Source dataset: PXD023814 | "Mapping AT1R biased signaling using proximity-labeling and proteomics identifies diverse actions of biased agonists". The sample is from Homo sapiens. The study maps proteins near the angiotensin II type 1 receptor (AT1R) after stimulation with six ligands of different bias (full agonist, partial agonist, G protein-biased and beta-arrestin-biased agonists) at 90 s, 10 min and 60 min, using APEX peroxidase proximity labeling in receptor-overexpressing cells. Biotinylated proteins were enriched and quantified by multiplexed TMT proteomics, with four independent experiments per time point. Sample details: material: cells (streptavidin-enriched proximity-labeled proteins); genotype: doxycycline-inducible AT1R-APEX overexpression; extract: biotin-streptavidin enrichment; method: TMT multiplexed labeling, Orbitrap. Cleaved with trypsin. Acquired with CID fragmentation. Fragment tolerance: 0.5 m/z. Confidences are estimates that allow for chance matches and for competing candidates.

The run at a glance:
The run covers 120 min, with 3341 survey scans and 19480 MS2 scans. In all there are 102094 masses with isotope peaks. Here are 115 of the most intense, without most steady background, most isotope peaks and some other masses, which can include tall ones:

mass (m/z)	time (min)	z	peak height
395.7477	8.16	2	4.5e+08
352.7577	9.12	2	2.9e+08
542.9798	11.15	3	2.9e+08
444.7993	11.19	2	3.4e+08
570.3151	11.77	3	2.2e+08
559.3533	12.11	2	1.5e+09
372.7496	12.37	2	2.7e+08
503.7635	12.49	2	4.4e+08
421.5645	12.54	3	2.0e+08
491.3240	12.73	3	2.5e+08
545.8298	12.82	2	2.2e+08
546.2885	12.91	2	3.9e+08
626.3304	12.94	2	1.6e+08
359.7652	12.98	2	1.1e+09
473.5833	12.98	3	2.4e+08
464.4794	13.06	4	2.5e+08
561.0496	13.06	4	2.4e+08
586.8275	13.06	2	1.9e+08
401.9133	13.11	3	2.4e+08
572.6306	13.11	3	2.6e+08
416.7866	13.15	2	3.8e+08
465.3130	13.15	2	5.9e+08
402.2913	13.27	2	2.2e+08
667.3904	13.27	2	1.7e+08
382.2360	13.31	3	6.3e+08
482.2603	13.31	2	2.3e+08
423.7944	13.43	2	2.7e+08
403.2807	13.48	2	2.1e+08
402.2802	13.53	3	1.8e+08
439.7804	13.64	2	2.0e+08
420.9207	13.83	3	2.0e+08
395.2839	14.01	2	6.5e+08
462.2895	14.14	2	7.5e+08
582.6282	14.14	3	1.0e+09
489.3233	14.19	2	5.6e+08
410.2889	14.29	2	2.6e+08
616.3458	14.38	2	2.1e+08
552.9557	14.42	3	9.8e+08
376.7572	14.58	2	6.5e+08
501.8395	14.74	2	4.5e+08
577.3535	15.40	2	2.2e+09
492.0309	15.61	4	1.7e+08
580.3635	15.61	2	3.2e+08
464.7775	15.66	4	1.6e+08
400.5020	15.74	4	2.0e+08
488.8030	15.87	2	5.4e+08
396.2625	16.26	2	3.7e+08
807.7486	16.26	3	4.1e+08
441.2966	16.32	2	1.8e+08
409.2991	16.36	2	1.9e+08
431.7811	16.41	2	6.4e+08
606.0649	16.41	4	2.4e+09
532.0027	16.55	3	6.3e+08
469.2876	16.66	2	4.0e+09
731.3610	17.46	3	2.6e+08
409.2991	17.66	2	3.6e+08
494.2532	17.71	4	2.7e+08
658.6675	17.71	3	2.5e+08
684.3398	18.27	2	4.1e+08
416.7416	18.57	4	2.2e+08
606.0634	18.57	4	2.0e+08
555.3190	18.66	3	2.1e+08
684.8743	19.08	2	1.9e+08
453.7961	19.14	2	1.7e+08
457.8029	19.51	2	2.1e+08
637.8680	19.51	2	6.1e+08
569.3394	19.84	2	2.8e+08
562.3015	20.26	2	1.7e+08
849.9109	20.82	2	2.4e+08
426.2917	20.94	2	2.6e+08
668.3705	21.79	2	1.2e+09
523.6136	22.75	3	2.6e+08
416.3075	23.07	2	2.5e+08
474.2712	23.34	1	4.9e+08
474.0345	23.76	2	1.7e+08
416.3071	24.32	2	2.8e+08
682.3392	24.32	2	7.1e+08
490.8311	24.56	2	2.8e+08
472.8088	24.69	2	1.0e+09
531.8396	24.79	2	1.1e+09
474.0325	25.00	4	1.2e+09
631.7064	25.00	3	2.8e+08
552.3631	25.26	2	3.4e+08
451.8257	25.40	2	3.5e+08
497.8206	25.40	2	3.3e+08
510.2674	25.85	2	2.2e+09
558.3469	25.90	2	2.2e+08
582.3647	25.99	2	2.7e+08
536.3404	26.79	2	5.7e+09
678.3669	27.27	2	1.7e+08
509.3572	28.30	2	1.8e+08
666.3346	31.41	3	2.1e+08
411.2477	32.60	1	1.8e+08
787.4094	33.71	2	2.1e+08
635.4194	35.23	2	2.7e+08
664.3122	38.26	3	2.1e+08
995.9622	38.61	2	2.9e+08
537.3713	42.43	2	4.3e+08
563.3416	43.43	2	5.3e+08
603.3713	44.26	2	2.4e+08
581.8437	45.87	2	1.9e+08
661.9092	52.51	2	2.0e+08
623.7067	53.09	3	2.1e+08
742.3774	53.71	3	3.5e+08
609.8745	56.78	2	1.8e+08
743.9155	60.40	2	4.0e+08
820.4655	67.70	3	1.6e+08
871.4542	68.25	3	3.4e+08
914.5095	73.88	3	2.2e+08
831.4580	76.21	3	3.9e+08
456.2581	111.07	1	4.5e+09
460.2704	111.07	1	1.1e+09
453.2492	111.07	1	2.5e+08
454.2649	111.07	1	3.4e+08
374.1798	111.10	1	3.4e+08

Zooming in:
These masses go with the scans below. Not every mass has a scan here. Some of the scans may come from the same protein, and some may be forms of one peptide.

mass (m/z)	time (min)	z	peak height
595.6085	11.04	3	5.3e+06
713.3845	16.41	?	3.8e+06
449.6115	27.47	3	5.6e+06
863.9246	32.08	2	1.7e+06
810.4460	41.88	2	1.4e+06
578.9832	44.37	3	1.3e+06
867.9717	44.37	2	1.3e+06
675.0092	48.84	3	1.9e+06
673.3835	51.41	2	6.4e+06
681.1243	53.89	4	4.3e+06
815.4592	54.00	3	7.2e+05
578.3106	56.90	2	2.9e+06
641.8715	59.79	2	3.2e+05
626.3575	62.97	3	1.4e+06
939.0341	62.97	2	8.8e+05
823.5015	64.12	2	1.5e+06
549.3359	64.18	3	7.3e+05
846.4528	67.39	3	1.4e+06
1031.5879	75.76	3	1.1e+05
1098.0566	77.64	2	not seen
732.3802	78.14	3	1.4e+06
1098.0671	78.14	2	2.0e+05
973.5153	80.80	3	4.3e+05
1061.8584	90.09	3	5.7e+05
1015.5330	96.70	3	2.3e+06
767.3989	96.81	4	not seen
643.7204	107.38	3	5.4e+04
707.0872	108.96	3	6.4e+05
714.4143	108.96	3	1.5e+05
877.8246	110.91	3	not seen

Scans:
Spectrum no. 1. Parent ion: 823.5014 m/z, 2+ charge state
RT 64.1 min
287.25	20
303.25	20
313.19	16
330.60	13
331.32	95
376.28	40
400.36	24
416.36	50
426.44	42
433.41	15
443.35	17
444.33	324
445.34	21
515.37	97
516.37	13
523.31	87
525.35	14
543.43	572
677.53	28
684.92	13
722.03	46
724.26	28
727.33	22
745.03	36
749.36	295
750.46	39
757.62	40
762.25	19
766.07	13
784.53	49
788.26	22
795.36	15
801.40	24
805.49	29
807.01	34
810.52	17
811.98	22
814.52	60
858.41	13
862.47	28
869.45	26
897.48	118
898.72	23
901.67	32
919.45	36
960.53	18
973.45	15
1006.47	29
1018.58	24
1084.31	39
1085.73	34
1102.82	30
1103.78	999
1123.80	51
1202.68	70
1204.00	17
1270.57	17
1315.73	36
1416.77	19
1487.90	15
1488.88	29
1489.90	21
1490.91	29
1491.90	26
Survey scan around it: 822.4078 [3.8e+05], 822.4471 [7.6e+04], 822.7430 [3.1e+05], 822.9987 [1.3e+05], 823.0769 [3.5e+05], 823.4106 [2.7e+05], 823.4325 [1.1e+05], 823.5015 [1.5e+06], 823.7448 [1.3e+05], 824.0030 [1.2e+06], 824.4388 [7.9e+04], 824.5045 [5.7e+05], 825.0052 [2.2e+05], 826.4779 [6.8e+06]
Assignment: (+229.16)-TLVPSGLPEFK(+229.16) 99%
Protein: FERM, ARHGEF and pleckstrin domain-containing protein 2 (FARP2, O94887)
Explained peaks: 331.32 = b1; 376.28 = y1; 416.36 = a2; 426.44 = b2-H2O; 444.33 = b2; 445.34 = b2 M+1; 515.37 = a3; 523.31 = y2; 543.43 = b3; 727.33 = b5; 749.36 = y4; 750.46 = y4 M+1; 784.53 = b6; 814.52 = parent-H2O^2; 862.47 = y5; 897.48 = b7; 901.67 = y6-H2O; 919.45 = y6; 1006.47 = y7; 1085.73 = y8-H2O; 1103.78 = y8; 1123.80 = b9; 1202.68 = y9; 1315.73 = y10

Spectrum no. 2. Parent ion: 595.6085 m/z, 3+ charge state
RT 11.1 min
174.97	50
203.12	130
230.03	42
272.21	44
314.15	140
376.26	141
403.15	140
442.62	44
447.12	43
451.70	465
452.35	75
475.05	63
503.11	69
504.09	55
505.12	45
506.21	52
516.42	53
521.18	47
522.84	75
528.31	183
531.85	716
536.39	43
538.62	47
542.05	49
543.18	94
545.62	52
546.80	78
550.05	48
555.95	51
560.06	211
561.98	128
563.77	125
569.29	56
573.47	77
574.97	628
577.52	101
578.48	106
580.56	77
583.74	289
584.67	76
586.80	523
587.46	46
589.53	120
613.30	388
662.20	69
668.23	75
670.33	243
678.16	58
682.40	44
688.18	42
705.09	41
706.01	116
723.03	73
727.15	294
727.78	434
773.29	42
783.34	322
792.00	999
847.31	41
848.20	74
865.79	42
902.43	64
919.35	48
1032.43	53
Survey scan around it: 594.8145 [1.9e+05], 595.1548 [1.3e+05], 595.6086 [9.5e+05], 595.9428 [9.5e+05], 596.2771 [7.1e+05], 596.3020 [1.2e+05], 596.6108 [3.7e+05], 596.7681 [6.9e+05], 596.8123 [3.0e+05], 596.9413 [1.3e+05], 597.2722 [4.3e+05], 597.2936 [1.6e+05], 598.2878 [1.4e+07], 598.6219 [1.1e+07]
Assignment: TTENNYC(+57.02)PHYEK(+229.16) 99%
Protein: Ephrin-B1 (EFNB1, P98172)
Explained peaks: 203.12 = b2; 314.15 = b3-H2O; 376.26 = y1; 403.15 = y4^2 or y7-H2O^3; 451.70 = y5^2; 528.31 = y10^3; 531.85 = y6^2; 543.18 = b5-NH3; 560.06 = b5; 561.98 = y11^3; 613.30 = y7^2; 668.23 = y3; 670.33 = y8^2; 727.78 = y9^2; 792.00 = y10^2; 902.43 = y5

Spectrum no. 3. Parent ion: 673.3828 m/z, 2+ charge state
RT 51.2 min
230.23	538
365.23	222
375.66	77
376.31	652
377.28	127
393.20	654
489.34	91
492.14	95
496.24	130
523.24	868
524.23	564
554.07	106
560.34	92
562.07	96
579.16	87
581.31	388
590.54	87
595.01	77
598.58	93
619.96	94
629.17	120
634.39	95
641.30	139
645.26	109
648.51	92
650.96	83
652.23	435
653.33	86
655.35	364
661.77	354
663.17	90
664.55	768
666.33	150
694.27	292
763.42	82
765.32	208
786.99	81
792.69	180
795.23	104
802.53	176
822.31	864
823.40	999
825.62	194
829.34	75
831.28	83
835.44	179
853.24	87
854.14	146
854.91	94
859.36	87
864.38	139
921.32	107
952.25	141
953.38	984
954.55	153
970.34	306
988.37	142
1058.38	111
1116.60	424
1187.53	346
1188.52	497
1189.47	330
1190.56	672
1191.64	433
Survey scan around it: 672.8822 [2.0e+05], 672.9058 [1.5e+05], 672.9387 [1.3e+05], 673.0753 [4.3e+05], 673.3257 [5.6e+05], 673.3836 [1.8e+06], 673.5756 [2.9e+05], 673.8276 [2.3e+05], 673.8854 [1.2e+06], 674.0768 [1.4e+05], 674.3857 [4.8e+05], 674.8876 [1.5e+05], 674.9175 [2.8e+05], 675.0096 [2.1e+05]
Assignment: (+229.16)-YMGLEFK(+229.16) 99%
Protein: Ephrin-B1 (EFNB1, P98172)
Explained peaks: 365.23 = a1; 376.31 = y1; 377.28 = y1 M+1; 393.20 = b1; 496.24 = a2; 523.24 = y2; 581.31 = b3; 652.23 = y3; 653.33 = y3 M+1; 664.55 = parent-H2O^2; 694.27 = b4; 765.32 = y4; 822.31 = y5; 823.40 = b5; 952.25 = b6-H2O; 953.38 = y6; 954.55 = y6 M+1; 970.34 = b6

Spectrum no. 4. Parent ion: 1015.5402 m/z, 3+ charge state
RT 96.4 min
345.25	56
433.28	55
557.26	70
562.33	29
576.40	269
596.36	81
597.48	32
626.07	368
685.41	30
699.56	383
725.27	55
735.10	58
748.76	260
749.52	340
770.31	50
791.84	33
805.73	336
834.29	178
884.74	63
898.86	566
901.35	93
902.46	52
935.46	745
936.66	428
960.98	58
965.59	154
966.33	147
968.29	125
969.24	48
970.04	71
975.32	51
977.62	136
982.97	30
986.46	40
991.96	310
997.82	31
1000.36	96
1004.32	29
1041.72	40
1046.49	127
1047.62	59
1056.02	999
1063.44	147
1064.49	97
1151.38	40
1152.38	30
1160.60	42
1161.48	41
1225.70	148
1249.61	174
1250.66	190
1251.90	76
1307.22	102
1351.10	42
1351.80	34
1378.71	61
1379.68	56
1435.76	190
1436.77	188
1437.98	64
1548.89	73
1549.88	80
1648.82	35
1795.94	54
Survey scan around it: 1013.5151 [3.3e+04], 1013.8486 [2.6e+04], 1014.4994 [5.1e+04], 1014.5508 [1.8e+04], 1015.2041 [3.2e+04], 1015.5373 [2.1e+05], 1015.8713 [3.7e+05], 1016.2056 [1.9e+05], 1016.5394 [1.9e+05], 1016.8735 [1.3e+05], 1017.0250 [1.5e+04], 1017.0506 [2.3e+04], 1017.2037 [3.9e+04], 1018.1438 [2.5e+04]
Assignment: (+229.16)-DPDVNMLHVFVLGEWQPIEYGK(+229.16) 99%
Protein: Acyl-CoA 6-desaturase (FADS2, O95864)
Explained peaks: 345.25 = b1; 433.28 = y2; 557.26 = b3; 576.40 = b8^2; 596.36 = y3; 597.48 = y3 M+1; 626.07 = b9^2; 699.56 = b10^2; 725.27 = y4; 748.76 = b11^2; 770.31 = b5; 805.73 = b12^2; 834.29 = b13^2; 898.86 = b14^2; 901.35 = b6; 902.46 = b6 M+1; 935.46 = y6; 986.46 = a7; 991.96 = b15^2; 1046.49 = y7-NH3 or b16-H2O^2; 1056.02 = b16^2; 1063.44 = y7; 1064.49 = y7 M+1; 1151.38 = b8; 1152.38 = b8 M+1; 1160.60 = b18^2; 1249.61 = y8; 1250.66 = b9; 1378.71 = y9; 1435.76 = y10; 1436.77 = y10 M+1; 1548.89 = y11; 1549.88 = y11 M+1; 1648.82 = b13-H2O; 1795.94 = b14

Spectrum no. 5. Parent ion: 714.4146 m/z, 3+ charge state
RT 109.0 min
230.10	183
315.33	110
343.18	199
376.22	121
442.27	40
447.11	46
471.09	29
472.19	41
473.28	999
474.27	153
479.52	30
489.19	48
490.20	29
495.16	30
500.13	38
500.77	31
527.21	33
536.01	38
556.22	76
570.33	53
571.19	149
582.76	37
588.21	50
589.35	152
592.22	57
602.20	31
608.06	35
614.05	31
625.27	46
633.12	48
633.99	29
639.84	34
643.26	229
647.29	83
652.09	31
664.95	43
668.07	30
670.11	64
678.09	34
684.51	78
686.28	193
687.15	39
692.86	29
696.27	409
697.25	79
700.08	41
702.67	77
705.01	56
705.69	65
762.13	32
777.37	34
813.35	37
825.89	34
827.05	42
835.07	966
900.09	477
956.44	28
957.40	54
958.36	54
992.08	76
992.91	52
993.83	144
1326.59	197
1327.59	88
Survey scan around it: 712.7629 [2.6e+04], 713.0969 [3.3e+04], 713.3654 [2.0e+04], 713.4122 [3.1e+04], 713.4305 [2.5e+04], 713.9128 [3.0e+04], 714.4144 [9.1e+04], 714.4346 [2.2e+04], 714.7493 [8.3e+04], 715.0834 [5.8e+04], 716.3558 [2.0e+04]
Assignment: (+229.16)-IPFIILSEEFIDPK(+229.16) plus a sodium ion in place of a proton (+21.982 Da), site not determined 90%
Protein: Vang-like protein 1 (VANGL1, Q8TAA9)
Explained peaks: 315.33 = a1; 343.18 = b1; 376.22 = y1; 473.28 = y2; 474.27 = y2 M+1; 571.19 = y3-NH3; 582.76 = b8^2; 588.21 = y3; 647.29 = b9^2; 664.95 = y9^2; 777.37 = b11^2; 813.35 = b5; 835.07 = b12^2; 900.09 = y13^2

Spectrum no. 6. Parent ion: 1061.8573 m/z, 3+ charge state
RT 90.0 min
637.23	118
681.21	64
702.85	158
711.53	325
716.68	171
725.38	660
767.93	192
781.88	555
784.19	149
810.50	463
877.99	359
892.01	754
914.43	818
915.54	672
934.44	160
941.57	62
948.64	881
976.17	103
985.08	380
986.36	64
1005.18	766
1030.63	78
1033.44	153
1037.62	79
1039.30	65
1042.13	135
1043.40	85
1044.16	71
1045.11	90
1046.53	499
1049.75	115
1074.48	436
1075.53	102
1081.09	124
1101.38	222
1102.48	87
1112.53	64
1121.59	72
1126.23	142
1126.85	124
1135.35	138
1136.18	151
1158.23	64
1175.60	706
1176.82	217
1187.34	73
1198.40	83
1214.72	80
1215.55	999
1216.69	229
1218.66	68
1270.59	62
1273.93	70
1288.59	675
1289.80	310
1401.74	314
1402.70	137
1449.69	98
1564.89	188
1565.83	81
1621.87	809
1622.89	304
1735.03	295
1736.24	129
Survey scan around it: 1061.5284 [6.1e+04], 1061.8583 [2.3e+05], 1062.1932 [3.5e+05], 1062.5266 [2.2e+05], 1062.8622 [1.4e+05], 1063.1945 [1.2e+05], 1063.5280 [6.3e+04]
Assignment: (+229.16)-DYEFMWNPHLGYILTC(+57.02)PSNLGTGLR 99%
Protein: Creatine kinase B-type (CKB, P12277)
Explained peaks: 637.23 = b3; 725.38 = b9^2; 781.88 = b10^2; 784.19 = b4; 810.50 = b11^2; 892.01 = b12^2; 914.43 = y9; 948.64 = b13^2; 976.17 = y18-H2O^2; 985.08 = y18^2; 1005.18 = b14^2; 1042.13 = y19^2; 1046.53 = b15-H2O^2; 1074.48 = y10; 1075.53 = y10 M+1; 1101.38 = b6; 1102.48 = b6 M+1; 1126.23 = y20-H2O^2; 1135.35 = y20^2 or b16^2; 1175.60 = y11; 1198.40 = b7-NH3; 1215.55 = b7; 1216.69 = b7 M+1; 1218.66 = b18-H2O^2; 1270.59 = y12-H2O; 1288.59 = y12; 1401.74 = y13; 1402.70 = y13 M+1; 1449.69 = b9; 1564.89 = y14; 1565.83 = y14 M+1; 1621.87 = y15; 1622.89 = y15 M+1; 1735.03 = y16

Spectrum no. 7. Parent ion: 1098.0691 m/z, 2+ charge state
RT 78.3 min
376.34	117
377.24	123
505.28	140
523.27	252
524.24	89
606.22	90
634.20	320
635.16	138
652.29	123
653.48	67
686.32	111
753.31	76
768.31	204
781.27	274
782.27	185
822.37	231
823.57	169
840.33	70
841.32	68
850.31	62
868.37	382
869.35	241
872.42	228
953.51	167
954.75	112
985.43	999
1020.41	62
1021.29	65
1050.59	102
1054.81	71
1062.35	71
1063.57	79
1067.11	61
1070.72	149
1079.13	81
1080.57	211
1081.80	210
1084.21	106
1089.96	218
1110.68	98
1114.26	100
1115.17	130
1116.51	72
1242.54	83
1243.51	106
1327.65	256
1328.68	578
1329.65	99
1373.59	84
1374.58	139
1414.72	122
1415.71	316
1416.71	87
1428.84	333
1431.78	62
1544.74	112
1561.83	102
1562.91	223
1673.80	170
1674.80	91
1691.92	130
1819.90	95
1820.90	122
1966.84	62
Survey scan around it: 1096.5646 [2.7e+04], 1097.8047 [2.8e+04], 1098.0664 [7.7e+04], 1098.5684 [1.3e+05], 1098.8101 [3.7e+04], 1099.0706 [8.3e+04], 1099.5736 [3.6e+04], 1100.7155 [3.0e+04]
Compared with scan 3, the neutral mass is about 849.37 Da heavier. The peaks in common include scan 3's y1, y2, y3, y5 and y6. Moved by the same mass: that scan's b1 to 1242.54 (b8 here), b6 to 1819.90 (b13 here).
Assignment: (+229.16)-FQEFSPNYMGLEFK(+229.16) 99%
Protein: Ephrin-B1 (EFNB1, P98172)
Explained peaks: 376.34 = y1; 377.24 = b1; 505.28 = b2; 523.27 = y2; 524.24 = y2 M+1; 606.22 = a3; 634.20 = b3; 635.16 = b3 M+1; 652.29 = y3; 653.48 = y3 M+1; 753.31 = a4; 781.27 = b4; 822.37 = y5; 840.33 = a5; 850.31 = b5-H2O; 868.37 = b5; 869.35 = b5 M+1; 953.51 = y6; 1062.35 = b7-NH3; 1089.96 = parent-NH3^2; 1116.51 = y7; 1242.54 = b8; 1327.65 = y9; 1373.59 = b9; 1414.72 = y10; 1544.74 = y11-NH3; 1561.83 = y11; 1673.80 = y12-NH3; 1674.80 = y12-NH3 M+1; 1819.90 = b13; 1820.90 = b13 M+1

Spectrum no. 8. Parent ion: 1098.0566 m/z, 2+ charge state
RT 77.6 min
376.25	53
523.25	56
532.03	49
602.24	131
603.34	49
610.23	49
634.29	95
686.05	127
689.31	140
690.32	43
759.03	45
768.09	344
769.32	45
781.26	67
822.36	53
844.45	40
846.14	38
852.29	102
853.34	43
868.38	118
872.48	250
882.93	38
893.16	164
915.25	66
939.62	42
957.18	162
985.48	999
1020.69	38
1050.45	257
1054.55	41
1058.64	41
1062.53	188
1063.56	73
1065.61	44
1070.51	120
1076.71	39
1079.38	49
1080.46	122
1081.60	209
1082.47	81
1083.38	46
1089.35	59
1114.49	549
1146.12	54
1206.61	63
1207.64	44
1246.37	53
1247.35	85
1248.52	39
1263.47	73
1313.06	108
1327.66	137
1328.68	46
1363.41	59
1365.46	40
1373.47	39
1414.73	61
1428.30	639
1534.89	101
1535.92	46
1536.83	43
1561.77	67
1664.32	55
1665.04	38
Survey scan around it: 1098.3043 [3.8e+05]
The same precursor as scan 7. Recurring here: scan 7's b5, b9, y1, y2, y5, y9, y10 and y11.
Assignment: (+229.16)-FQEFSPNYMGLEFK(+229.16) 55%; alternatively other 45%
Protein: Ephrin-B1 (EFNB1, P98172), if the peptide is right
Explained peaks: 376.25 = y1; 523.25 = y2; 634.29 = b3; 822.36 = y5; 846.14 = y12^2; 868.38 = b5; 1062.53 = b7-NH3; 1063.56 = b7-NH3 M+1; 1079.38 = b7; 1327.66 = y9; 1328.68 = y9 M+1; 1373.47 = b9; 1414.73 = y10; 1561.77 = y11

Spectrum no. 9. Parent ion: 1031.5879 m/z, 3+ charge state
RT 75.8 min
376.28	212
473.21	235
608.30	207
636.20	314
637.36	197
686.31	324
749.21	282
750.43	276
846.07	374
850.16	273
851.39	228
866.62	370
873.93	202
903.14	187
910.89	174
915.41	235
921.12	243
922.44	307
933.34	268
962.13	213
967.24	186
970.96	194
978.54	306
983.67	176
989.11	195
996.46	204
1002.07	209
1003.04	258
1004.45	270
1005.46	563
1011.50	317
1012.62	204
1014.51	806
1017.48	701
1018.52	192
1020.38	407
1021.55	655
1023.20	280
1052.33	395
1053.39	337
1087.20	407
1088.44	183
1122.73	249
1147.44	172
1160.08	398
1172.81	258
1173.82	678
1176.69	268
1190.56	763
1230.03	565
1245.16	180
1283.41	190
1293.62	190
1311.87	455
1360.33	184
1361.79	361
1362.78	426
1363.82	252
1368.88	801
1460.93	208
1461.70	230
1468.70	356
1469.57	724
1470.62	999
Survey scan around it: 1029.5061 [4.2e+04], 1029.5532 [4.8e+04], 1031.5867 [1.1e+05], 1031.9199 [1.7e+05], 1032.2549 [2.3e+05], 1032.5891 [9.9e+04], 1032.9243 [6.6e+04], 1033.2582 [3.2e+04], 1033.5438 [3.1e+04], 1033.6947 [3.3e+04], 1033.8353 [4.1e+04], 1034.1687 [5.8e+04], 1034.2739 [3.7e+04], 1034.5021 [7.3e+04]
Assignment: (+229.16)-ENYLTAGLTVGQVRPLVPLQPVTQNR 90%
Protein: Plakophilin-2 (PKP2, Q99959)
Explained peaks: 473.21 = b2; 608.30 = a3; 636.20 = b3; 749.21 = b4; 850.16 = b5; 866.62 = b14^2; 915.41 = b15^2; 978.54 = b7; 1002.07 = y18^2; 1021.55 = b17^2; 1052.33 = y9; 1172.81 = y22^2; 1190.56 = b20^2; 1361.79 = y12

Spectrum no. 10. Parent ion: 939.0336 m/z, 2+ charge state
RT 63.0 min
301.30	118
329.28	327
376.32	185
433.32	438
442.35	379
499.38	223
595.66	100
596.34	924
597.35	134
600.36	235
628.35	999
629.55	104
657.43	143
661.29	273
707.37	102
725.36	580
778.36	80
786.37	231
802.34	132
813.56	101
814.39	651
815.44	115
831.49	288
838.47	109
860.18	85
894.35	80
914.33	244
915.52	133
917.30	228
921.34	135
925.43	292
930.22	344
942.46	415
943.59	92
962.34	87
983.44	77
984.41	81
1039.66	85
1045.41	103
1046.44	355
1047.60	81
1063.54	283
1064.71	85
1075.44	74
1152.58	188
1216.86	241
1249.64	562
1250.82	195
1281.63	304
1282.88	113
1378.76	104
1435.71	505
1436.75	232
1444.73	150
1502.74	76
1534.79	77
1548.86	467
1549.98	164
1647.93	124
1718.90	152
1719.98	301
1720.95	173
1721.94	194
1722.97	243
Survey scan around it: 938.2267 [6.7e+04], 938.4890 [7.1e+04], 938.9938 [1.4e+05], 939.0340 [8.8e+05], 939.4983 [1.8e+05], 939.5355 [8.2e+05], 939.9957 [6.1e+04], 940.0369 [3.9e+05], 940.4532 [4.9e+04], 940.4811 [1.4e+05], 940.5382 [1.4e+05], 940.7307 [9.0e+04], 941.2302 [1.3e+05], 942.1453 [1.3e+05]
Relative to scan 4, this peptide measures about 1167.55 Da lighter. Shared peaks include scan 4's y2, y3, y4, y7, y8, y9, y10 and y11. Shifted by that mass: that scan's b14 to 628.35 (b4 here).
Assignment: (+229.16)-VLGEWQPIEYGK(+229.16) 99%
Protein: Acyl-CoA 6-desaturase (FADS2, O95864)
Explained peaks: 301.30 = a1; 329.28 = b1; 376.32 = y1; 433.32 = y2; 442.35 = b2; 499.38 = b3; 596.34 = y3; 597.35 = y3 M+1; 600.36 = a4; 628.35 = b4; 707.37 = y4-H2O; 725.36 = y4; 786.37 = a5; 814.39 = b5; 815.44 = b5 M+1; 838.47 = y5; 925.43 = b6-NH3; 930.22 = parent-H2O^2; 942.46 = b6; 943.59 = b6 M+1; 1039.66 = b7; 1063.54 = y7; 1064.71 = y7 M+1; 1152.58 = b8; 1249.64 = y8; 1250.82 = y8 M+1; 1281.63 = b9; 1378.76 = y9; 1435.71 = y10; 1436.75 = y10 M+1; 1444.73 = b10; 1548.86 = y11; 1549.98 = y11 M+1

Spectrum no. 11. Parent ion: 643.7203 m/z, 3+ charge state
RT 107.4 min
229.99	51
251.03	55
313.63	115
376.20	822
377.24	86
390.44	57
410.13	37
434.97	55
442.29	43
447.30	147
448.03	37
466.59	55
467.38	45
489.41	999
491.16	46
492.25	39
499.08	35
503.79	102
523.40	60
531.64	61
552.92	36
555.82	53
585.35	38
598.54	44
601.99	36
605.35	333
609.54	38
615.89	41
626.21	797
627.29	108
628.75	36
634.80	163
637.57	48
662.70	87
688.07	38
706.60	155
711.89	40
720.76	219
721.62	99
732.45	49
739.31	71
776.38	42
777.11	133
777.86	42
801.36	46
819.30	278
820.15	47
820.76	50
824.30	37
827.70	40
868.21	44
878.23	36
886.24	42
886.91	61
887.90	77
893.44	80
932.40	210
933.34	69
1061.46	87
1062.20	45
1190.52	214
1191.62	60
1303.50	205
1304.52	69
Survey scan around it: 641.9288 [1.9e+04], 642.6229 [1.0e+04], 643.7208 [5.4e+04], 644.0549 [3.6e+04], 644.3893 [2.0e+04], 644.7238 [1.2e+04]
Assignment: (+229.16)-FLDTLLEELHLK(+229.16) 99%
Protein: Putative RNA polymerase II subunit B1 CTD phosphatase RPAP2 (RPAP2, Q8IXW5)
Explained peaks: 313.63 = y3^2; 376.20 = y1; 489.41 = y2; 499.08 = y6^2; 555.82 = y7^2; 605.35 = b3; 626.21 = y3; 627.29 = y3 M+1; 662.70 = y9^2; 720.76 = b10^2 or y10^2; 739.31 = y4; 777.11 = y11^2; 801.36 = b5-H2O; 819.30 = b5; 820.15 = b5 M+1; 932.40 = b6; 933.34 = b6 M+1; 1061.46 = b7; 1190.52 = b8; 1191.62 = b8 M+1; 1303.50 = b9; 1304.52 = b9 M+1

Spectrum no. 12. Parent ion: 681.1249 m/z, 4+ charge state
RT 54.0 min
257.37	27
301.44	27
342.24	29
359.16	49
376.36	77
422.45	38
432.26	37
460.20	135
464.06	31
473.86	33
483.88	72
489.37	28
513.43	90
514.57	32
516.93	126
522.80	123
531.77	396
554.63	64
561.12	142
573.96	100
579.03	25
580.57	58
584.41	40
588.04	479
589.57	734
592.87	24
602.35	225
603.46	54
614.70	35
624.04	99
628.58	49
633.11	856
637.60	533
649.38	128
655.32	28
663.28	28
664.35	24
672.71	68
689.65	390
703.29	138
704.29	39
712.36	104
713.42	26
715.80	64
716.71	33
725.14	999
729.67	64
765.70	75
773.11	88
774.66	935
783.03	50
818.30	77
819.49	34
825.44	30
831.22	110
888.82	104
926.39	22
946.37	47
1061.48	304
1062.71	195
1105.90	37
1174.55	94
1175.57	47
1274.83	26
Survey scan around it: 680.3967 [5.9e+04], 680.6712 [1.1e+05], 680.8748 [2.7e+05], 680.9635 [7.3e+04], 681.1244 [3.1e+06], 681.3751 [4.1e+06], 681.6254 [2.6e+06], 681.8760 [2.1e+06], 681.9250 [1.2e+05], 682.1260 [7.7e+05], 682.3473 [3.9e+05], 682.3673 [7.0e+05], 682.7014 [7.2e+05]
Assignment: (+229.16)-FHVVITTFEMILADC(+57.02)PELK(+229.16) 98%
Protein: Chromodomain-helicase-DNA-binding protein 6 (CHD6, Q8TD26)
Explained peaks: 359.16 = y1-NH3; 376.36 = y1; 489.37 = y2; 531.77 = y7^2; 588.04 = b8^2 or y8^2; 712.36 = b4; 713.42 = b4 M+1; 774.66 = b11^2 or y11^2; 825.44 = b5; 831.22 = b12^2; 926.39 = b6; 1061.48 = y7; 1174.55 = y8 or b8

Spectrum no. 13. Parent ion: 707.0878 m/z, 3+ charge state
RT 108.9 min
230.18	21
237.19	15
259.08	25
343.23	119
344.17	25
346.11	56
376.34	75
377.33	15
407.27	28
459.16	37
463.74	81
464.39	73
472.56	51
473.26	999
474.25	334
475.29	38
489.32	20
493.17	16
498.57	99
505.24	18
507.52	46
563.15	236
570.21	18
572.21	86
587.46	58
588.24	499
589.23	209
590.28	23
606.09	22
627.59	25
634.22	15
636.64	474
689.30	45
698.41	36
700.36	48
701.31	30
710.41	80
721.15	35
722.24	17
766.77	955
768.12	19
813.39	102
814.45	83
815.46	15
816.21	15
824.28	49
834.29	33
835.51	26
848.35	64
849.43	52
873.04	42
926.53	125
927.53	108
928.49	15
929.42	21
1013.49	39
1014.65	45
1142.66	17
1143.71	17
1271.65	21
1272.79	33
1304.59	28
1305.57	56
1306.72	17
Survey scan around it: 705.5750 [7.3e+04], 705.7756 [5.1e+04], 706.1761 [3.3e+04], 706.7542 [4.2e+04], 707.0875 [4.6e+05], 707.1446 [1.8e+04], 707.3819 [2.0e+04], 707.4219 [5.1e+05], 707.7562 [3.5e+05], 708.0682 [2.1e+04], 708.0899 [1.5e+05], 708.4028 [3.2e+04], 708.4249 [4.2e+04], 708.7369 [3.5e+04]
Relative to scan 5, this peptide measures about 21.98 Da lighter. Recurring here: scan 5's b1, b5, y1, y2 and y3. Shifted by that mass, divided by the ion's charge: that scan's b8^2 to 572.21, b9^2 to 636.64.
Assignment: (+229.16)-IPFIILSEEFIDPK(+229.16) 99%
Protein: Vang-like protein 1 (VANGL1, Q8TAA9)
Explained peaks: 343.23 = b1; 376.34 = y1; 377.33 = y1 M+1; 463.74 = b6^2; 473.26 = y2; 474.25 = y2 M+1; 489.32 = y6^2; 498.57 = b7-H2O^2; 507.52 = b7^2; 572.21 = b8^2; 587.46 = b3; 588.24 = y3; 589.23 = y3 M+1; 636.64 = b9^2; 700.36 = b4; 710.41 = y10^2; 766.77 = y11^2 or b11^2; 813.39 = b5; 848.35 = y5; 926.53 = b6; 1013.49 = b7; 1142.66 = b8; 1271.65 = b9

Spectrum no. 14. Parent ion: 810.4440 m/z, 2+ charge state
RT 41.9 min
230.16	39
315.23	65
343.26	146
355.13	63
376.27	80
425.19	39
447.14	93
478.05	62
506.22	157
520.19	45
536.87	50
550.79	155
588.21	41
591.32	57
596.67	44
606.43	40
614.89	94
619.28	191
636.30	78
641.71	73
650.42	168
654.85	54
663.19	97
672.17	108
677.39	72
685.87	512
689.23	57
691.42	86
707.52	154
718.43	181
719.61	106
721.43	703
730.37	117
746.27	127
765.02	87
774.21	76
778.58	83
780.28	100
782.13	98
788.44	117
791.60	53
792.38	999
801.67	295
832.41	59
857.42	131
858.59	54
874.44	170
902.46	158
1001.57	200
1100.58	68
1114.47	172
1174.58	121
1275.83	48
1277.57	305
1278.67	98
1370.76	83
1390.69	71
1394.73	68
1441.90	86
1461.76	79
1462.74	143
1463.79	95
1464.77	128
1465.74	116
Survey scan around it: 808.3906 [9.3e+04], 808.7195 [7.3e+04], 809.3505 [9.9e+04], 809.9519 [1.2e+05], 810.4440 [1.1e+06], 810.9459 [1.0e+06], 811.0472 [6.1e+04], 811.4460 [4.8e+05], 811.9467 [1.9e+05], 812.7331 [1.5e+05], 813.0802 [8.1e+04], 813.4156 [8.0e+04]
Assignment: (+229.16)-LYLVRPEQAAAC(+57.02) 99%
Protein: Ephrin-B1 (EFNB1, P98172)
Explained peaks: 315.23 = a1; 343.26 = b1; 506.22 = b2; 520.19 = y5; 550.79 = b7^2; 591.32 = a3; 614.89 = b8^2; 619.28 = b3; 650.42 = b9^2; 685.87 = b10^2; 718.43 = b4; 719.61 = b4 M+1; 721.43 = b11^2; 746.27 = y7; 801.67 = parent-H2O^2; 857.42 = b5-NH3; 858.59 = b5-NH3 M+1; 874.44 = b5; 902.46 = y8; 1001.57 = y9; 1100.58 = b7; 1114.47 = y10; 1277.57 = y11; 1278.67 = y11 M+1; 1370.76 = b10; 1441.90 = b11

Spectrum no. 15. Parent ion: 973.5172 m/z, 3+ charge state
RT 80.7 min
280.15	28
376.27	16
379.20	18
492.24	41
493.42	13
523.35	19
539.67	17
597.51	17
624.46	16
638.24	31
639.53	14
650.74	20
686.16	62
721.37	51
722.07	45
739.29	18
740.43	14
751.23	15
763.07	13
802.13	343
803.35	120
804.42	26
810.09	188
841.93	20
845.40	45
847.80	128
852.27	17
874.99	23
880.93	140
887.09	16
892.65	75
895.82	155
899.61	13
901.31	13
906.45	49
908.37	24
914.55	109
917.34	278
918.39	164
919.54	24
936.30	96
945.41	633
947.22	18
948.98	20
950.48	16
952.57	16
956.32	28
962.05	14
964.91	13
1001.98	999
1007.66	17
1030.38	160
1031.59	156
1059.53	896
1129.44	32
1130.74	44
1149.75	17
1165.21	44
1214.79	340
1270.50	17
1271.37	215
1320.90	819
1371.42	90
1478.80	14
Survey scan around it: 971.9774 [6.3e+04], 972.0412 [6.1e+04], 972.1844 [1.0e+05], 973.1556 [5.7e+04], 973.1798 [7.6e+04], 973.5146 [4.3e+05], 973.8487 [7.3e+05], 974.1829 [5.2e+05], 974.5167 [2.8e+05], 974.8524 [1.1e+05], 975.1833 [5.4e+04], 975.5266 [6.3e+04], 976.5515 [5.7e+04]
Assignment: (+229.16)-LYLVRPEQAAAC(+57.02)STVLDPNVLVTC(+57.02) 99%
Protein: Ephrin-B1 (EFNB1, P98172)
Explained peaks: 280.15 = y2; 492.24 = y4; 493.42 = y4 M+1; 686.16 = b10^2; 721.37 = b11^2; 802.13 = y7; 845.40 = b13^2; 895.82 = b14^2; 917.34 = y8; 918.39 = y8 M+1; 936.30 = b15-H2O^2 or b15-NH3^2; 945.41 = b15^2; 1001.98 = b16^2; 1030.38 = y9; 1059.53 = b17^2; 1129.44 = y10

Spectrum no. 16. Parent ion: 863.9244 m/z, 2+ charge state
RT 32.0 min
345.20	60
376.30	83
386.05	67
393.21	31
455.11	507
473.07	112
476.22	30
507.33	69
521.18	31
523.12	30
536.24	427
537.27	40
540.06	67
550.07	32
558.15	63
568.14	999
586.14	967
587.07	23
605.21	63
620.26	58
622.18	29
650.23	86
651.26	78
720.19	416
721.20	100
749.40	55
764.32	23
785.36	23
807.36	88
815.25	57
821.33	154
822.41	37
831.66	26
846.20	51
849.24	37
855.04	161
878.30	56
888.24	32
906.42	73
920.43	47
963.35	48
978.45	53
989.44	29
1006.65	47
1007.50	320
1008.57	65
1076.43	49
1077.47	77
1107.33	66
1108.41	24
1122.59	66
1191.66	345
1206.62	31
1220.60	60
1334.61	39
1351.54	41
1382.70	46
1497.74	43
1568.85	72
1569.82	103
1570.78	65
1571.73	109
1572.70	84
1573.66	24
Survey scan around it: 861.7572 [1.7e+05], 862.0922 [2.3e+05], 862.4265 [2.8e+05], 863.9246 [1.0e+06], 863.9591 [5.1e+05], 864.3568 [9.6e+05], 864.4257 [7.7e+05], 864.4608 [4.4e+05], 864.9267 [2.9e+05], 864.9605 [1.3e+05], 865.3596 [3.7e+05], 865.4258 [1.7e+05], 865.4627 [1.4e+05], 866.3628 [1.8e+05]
Assignment: (+229.16)-DMEDSVGLDC(+57.02)K(+229.16) 99%
Protein: Vang-like protein 1 (VANGL1, Q8TAA9)
Explained peaks: 345.20 = b1; 376.30 = y1; 476.22 = b2; 536.24 = y2; 537.27 = y2 M+1; 605.21 = b3; 720.19 = b4; 721.20 = b4 M+1; 764.32 = y4; 807.36 = b5; 821.33 = y5; 822.41 = y5 M+1; 855.04 = parent-H2O^2; 906.42 = b6; 920.43 = y6; 963.35 = b7; 989.44 = y7-H2O; 1007.50 = y7; 1008.57 = y7 M+1; 1076.43 = b8; 1122.59 = y8; 1191.66 = b9; 1351.54 = b10; 1382.70 = y10

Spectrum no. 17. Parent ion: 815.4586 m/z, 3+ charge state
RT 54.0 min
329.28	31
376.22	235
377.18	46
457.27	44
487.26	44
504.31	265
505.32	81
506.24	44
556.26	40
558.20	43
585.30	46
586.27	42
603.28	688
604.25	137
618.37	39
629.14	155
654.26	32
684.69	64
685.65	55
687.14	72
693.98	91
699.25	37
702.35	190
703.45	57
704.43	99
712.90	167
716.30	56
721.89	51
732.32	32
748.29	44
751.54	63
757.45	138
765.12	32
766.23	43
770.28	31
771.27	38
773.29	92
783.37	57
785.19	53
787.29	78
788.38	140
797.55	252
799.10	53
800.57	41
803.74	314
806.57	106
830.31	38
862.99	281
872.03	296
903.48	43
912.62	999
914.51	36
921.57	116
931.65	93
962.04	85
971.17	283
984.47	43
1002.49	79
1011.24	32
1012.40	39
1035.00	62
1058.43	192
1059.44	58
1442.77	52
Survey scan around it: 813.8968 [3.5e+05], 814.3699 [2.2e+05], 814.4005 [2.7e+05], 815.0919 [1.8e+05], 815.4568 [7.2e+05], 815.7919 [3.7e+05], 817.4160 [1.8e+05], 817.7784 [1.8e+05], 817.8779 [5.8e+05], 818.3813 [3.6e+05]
Assignment: (+229.16)-NLTAGSGPMPTSVAQTVVQK(+229.16) 99%
Protein: Plakophilin-2 (PKP2, Q99959)
Explained peaks: 376.22 = y1; 377.18 = y1 M+1; 457.27 = b2; 487.26 = y2-NH3; 504.31 = y2; 505.32 = y2 M+1; 558.20 = b3; 585.30 = y3-H2O; 603.28 = y3; 604.25 = y3 M+1; 629.14 = b4 or b11^2; 693.98 = y11^2; 702.35 = y4; 703.45 = y4 M+1; 712.90 = b13-H2O^2; 721.89 = b13^2; 748.29 = b14-H2O^2; 757.45 = b14^2; 773.29 = b6; 830.31 = b7; 862.99 = b16-H2O^2; 872.03 = b16^2; 912.62 = b17-H2O^2; 914.51 = y6-NH3; 921.57 = b17^2; 931.65 = y6; 962.04 = b18-H2O^2; 971.17 = b18^2; 984.47 = y7-H2O; 1002.49 = y7; 1035.00 = b19^2; 1058.43 = b9; 1059.44 = b9 M+1; 1442.77 = b13

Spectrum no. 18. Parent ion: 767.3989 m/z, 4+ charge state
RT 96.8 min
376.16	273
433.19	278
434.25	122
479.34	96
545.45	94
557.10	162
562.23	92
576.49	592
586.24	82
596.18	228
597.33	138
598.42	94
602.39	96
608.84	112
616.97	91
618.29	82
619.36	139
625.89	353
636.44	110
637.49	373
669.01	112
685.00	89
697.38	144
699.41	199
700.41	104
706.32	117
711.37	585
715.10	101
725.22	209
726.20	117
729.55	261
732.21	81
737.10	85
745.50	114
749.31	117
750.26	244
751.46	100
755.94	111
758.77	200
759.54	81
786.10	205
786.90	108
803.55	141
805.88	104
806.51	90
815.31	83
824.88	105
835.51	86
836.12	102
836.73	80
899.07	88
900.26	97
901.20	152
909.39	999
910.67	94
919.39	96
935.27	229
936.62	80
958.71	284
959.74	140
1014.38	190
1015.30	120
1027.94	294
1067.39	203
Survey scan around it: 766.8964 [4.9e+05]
Against scan 4, this peptide measures about 21.97 Da heavier. Shared peaks include that scan's b3, b6, b8^2, b9^2, b10^2, y2, y3 and y4.
Assignment: (+229.16)-DPDVNMLHVFVLGEWQPIEYGK(+229.16) plus a sodium ion in place of a proton (+21.982 Da), site not determined 90%
Protein: Acyl-CoA 6-desaturase (FADS2, O95864)
Explained peaks: 376.16 = y1; 433.19 = y2; 557.10 = b3; 576.49 = b8^2; 596.18 = y3; 625.89 = b9^2; 699.41 = b10^2; 725.22 = y4; 726.20 = y4 M+1; 835.51 = y12^2; 901.20 = b6; 909.39 = b14^2 or y13^2; 1014.38 = b7; 1015.30 = b7 M+1

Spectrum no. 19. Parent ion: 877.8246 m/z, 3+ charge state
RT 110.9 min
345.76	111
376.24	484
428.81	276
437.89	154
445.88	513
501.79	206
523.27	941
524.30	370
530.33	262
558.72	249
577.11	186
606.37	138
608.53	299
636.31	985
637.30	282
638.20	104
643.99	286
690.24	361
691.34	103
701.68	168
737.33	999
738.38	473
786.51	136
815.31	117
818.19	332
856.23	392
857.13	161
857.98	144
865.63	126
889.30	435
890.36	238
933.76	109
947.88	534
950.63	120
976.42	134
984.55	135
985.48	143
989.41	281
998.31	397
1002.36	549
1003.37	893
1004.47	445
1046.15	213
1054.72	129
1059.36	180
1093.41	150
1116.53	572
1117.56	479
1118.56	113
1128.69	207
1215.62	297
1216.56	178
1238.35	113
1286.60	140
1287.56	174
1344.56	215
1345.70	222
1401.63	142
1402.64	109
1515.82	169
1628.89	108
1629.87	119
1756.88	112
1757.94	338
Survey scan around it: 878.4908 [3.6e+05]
Assignment: (+229.16)-TDMIQALGGVEGILEHTLFK(+229.16) picked at isotope +1 40%; alternatively other 60%
Protein: Pre-mRNA-processing-splicing factor 8 (PRPF8, Q6P2Q9), if the peptide is right
Explained peaks: 345.76 = b4^2; 376.24 = y1; 437.89 = y5^2; 445.88 = b2; 523.27 = y2; 524.30 = y2 M+1; 530.33 = b8^2; 558.72 = y7^2 or b9^2; 577.11 = b3; 608.53 = b10^2; 636.31 = y3; 637.30 = y3 M+1; 643.99 = y9^2; 690.24 = b4; 691.34 = b4 M+1; 701.68 = b12^2; 737.33 = y4; 738.38 = y4 M+1; 786.51 = y12^2; 815.31 = y13^2; 818.19 = b5; 889.30 = b6; 890.36 = b6 M+1; 947.88 = b16^2; 984.55 = b7-H2O; 985.48 = y6-H2O or b7-NH3; 989.41 = b17-NH3^2 or b17-H2O^2; 998.31 = b17^2; 1002.36 = b7; 1003.37 = y6; 1004.47 = y6 M+1; 1054.72 = b18^2; 1059.36 = b8; 1093.41 = y18^2; 1116.53 = y7 or b9; 1215.62 = b10; 1216.56 = b10 M+1; 1286.60 = y9; 1344.56 = b11; 1345.70 = b11 M+1; 1401.63 = b12; 1402.64 = b12 M+1; 1628.89 = y13; 1629.87 = y13 M+1; 1756.88 = b15

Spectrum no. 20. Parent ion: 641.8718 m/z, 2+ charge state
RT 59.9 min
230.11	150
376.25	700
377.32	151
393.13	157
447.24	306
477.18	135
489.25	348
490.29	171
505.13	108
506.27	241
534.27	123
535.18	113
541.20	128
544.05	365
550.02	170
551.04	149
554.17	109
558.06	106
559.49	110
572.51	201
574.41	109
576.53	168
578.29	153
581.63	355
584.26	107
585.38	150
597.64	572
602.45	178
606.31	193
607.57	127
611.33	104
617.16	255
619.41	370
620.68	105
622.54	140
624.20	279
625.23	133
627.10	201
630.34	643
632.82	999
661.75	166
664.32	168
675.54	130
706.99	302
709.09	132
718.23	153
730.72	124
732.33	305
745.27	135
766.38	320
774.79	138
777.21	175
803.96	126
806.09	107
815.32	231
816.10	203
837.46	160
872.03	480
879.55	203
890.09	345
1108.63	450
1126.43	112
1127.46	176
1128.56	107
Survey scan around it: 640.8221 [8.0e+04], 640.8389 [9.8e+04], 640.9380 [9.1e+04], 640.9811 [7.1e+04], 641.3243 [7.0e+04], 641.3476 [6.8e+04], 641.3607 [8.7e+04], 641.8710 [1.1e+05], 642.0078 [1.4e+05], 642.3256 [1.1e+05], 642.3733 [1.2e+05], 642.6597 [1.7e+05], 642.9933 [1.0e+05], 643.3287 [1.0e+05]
Assignment: (+229.16)-YLILFNDR 99%
Protein: FYVE, RhoGEF and PH domain-containing protein 1 (FGD1, P98174)
Explained peaks: 393.13 = b1; 506.27 = b2; 619.41 = b3; 632.82 = parent-H2O^2; 664.32 = y5; 732.33 = b4; 879.55 = b5; 1108.63 = b7

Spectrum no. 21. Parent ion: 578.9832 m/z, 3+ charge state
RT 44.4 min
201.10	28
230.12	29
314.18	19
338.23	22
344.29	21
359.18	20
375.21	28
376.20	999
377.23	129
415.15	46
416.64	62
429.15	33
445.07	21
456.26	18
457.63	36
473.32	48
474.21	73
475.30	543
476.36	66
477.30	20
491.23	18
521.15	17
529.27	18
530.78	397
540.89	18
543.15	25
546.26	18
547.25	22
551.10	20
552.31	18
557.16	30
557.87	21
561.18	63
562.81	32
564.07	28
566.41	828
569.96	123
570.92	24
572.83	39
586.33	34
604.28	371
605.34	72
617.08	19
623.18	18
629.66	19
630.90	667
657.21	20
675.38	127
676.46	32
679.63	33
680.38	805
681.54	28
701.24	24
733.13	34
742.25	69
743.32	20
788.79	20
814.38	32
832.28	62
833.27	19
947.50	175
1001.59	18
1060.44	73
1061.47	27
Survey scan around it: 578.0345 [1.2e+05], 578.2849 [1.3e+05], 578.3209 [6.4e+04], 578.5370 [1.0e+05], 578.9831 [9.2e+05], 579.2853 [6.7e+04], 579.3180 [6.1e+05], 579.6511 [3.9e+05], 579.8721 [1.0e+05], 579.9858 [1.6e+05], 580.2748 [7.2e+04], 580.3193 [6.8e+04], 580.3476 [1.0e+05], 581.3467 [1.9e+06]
Assignment: (+229.16)-EMQDVDLAEVK(+229.16) 99%
Protein: Protein NDRG1 (NDRG1, Q92597)
Explained peaks: 338.23 = y4^2; 376.20 = y1; 377.23 = y1 M+1; 416.64 = b5^2; 474.21 = b6^2; 475.30 = y2; 476.36 = y2 M+1; 530.78 = b7^2; 566.41 = b8^2; 586.33 = y3-H2O; 604.28 = y3; 605.34 = y3 M+1; 630.90 = b9^2; 675.38 = y4; 676.46 = y4 M+1; 680.38 = b10^2; 832.28 = b5; 833.27 = b5 M+1; 947.50 = b6; 1060.44 = b7; 1061.47 = b7 M+1

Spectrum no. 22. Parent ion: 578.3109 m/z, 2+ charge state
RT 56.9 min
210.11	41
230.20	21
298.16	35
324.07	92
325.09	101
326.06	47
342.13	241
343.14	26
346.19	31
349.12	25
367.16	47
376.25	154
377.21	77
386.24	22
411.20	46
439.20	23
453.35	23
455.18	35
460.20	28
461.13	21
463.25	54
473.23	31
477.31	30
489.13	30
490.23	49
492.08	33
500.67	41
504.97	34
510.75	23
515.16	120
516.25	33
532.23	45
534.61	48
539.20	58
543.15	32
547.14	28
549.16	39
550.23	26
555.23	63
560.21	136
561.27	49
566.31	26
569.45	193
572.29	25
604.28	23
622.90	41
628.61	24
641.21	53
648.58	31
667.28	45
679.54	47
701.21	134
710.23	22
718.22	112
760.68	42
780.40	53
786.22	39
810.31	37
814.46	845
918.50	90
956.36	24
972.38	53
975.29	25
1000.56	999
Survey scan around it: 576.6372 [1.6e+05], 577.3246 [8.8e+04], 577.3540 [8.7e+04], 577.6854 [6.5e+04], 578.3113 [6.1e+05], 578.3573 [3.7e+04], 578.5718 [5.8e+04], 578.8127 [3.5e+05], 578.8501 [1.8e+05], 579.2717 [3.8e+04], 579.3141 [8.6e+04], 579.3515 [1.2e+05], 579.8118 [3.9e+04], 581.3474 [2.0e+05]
Assignment: (+229.16)-GVEWLWH 98%
Protein: Plakophilin-2 (PKP2, Q99959)
Explained peaks: 324.07 = y2-H2O; 325.09 = y2-NH3; 342.13 = y2; 386.24 = b2; 455.18 = y3; 515.16 = b3; 516.25 = b3 M+1; 569.45 = parent-H2O^2; 641.21 = y4; 701.21 = b4; 814.46 = b5; 1000.56 = b6

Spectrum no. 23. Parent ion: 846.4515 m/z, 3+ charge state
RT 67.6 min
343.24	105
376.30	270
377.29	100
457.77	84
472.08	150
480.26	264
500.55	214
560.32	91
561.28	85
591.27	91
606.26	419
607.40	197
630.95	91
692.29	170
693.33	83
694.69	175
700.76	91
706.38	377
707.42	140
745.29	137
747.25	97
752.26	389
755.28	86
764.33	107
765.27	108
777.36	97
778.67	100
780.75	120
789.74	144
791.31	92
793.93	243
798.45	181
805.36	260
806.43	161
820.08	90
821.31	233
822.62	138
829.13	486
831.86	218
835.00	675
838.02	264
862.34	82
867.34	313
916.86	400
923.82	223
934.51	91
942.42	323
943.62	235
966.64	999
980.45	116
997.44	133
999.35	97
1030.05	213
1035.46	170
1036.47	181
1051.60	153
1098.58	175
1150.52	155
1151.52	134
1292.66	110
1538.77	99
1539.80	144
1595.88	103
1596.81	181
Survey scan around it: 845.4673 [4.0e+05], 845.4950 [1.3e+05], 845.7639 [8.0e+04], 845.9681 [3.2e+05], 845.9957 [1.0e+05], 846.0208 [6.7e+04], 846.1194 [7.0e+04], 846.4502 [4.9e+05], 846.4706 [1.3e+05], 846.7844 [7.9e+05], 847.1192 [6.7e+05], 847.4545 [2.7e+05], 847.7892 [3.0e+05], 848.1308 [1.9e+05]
Assignment: (+229.16)-LHPEVHGPYQDTLEFLLGSR 99%
Protein: FERM, ARHGEF and pleckstrin domain-containing protein 2 (FARP2, O94887)
Explained peaks: 343.24 = b1; 480.26 = b2; 692.29 = y6; 693.33 = y6 M+1; 706.38 = b4; 707.42 = b4 M+1; 752.26 = b11^2; 777.36 = a5; 798.45 = y14^2; 805.36 = b5; 806.43 = b5 M+1; 821.31 = y7; 867.34 = y15^2; 916.86 = y16^2; 934.51 = y8; 942.42 = b6; 943.62 = b6 M+1; 997.44 = b15^2; 999.35 = b7; 1035.46 = y9; 1150.52 = y10; 1151.52 = y10 M+1; 1538.77 = y13

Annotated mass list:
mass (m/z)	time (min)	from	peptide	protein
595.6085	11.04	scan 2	TTENNYC(+57.02)PHYEK(+229.16)	EFNB1
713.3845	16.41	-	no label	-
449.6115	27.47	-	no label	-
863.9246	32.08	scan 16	(+229.16)-DMEDSVGLDC(+57.02)K(+229.16)	VANGL1
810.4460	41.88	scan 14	(+229.16)-LYLVRPEQAAAC(+57.02)	EFNB1
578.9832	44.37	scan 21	(+229.16)-EMQDVDLAEVK(+229.16)	NDRG1
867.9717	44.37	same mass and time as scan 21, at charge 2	(+229.16)-EMQDVDLAEVK(+229.16)	NDRG1
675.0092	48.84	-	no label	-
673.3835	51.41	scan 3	(+229.16)-YMGLEFK(+229.16)	EFNB1
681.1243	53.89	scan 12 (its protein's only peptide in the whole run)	(+229.16)-FHVVITTFEMILADC(+57.02)PELK(+229.16)	CHD6 (rests on one peptide)
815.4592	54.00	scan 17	(+229.16)-NLTAGSGPMPTSVAQTVVQK(+229.16)	PKP2
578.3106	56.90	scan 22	(+229.16)-GVEWLWH	PKP2
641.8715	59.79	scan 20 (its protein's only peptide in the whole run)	(+229.16)-YLILFNDR	FGD1 (rests on one peptide)
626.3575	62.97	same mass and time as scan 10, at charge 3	(+229.16)-VLGEWQPIEYGK(+229.16)	FADS2
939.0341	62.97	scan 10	(+229.16)-VLGEWQPIEYGK(+229.16)	FADS2
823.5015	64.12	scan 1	(+229.16)-TLVPSGLPEFK(+229.16)	FARP2
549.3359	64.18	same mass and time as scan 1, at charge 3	(+229.16)-TLVPSGLPEFK(+229.16)	FARP2
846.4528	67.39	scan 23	(+229.16)-LHPEVHGPYQDTLEFLLGSR	FARP2
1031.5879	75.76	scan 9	(+229.16)-ENYLTAGLTVGQVRPLVPLQPVTQNR	PKP2
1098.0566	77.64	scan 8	(+229.16)-FQEFSPNYMGLEFK(+229.16) (uncertain)	EFNB1, if the peptide is right
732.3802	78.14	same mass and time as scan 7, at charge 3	(+229.16)-FQEFSPNYMGLEFK(+229.16)	EFNB1
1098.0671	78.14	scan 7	(+229.16)-FQEFSPNYMGLEFK(+229.16)	EFNB1
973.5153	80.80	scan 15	(+229.16)-LYLVRPEQAAAC(+57.02)STVLDPNVLVTC(+57.02)	EFNB1
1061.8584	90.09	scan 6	(+229.16)-DYEFMWNPHLGYILTC(+57.02)PSNLGTGLR	CKB
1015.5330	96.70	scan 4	(+229.16)-DPDVNMLHVFVLGEWQPIEYGK(+229.16)	FADS2
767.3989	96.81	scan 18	(+229.16)-DPDVNMLHVFVLGEWQPIEYGK(+229.16) and a sodium ion in place of a proton (+21.982 Da), position not fixed by the fragments	FADS2
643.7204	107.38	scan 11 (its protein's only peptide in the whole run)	(+229.16)-FLDTLLEELHLK(+229.16)	RPAP2 (rests on one peptide)
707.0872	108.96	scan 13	(+229.16)-IPFIILSEEFIDPK(+229.16)	VANGL1
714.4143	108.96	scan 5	(+229.16)-IPFIILSEEFIDPK(+229.16) with a sodium ion in place of a proton (+21.982 Da); the site is not settled	VANGL1
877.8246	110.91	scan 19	(+229.16)-TDMIQALGGVEGILEHTLFK(+229.16) picked at isotope +1 (only a guess)	PRPF8, if the peptide is right

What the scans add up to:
- Scans 1 and 23: 2 peptides of FERM, ARHGEF and pleckstrin domain-containing protein 2 (FARP2, O94887). These scans cover residues 284-303 and 413-423 of its 1054 residues.
- Scans 2, 3, 7, 14 and 15: 5 peptides of Ephrin-B1 (EFNB1, P98172). These scans cover residues 78-101, 114-127 and 308-319 of its 346 residues. Scan 8 may belong here too.
- Scans 4, 10 and 18: 2 peptides of Acyl-CoA 6-desaturase (FADS2, O95864). These scans cover residues 230-251 of its 444 residues.
- Scans 5, 13 and 16: 2 peptides of Vang-like protein 1 (VANGL1, Q8TAA9). These scans cover residues 98-108 and 497-510 of its 524 residues.
- Scans 9, 17 and 22: 3 peptides of Plakophilin-2 (PKP2, Q99959). These scans cover residues 259-284, 673-679 and 708-727 of its 881 residues.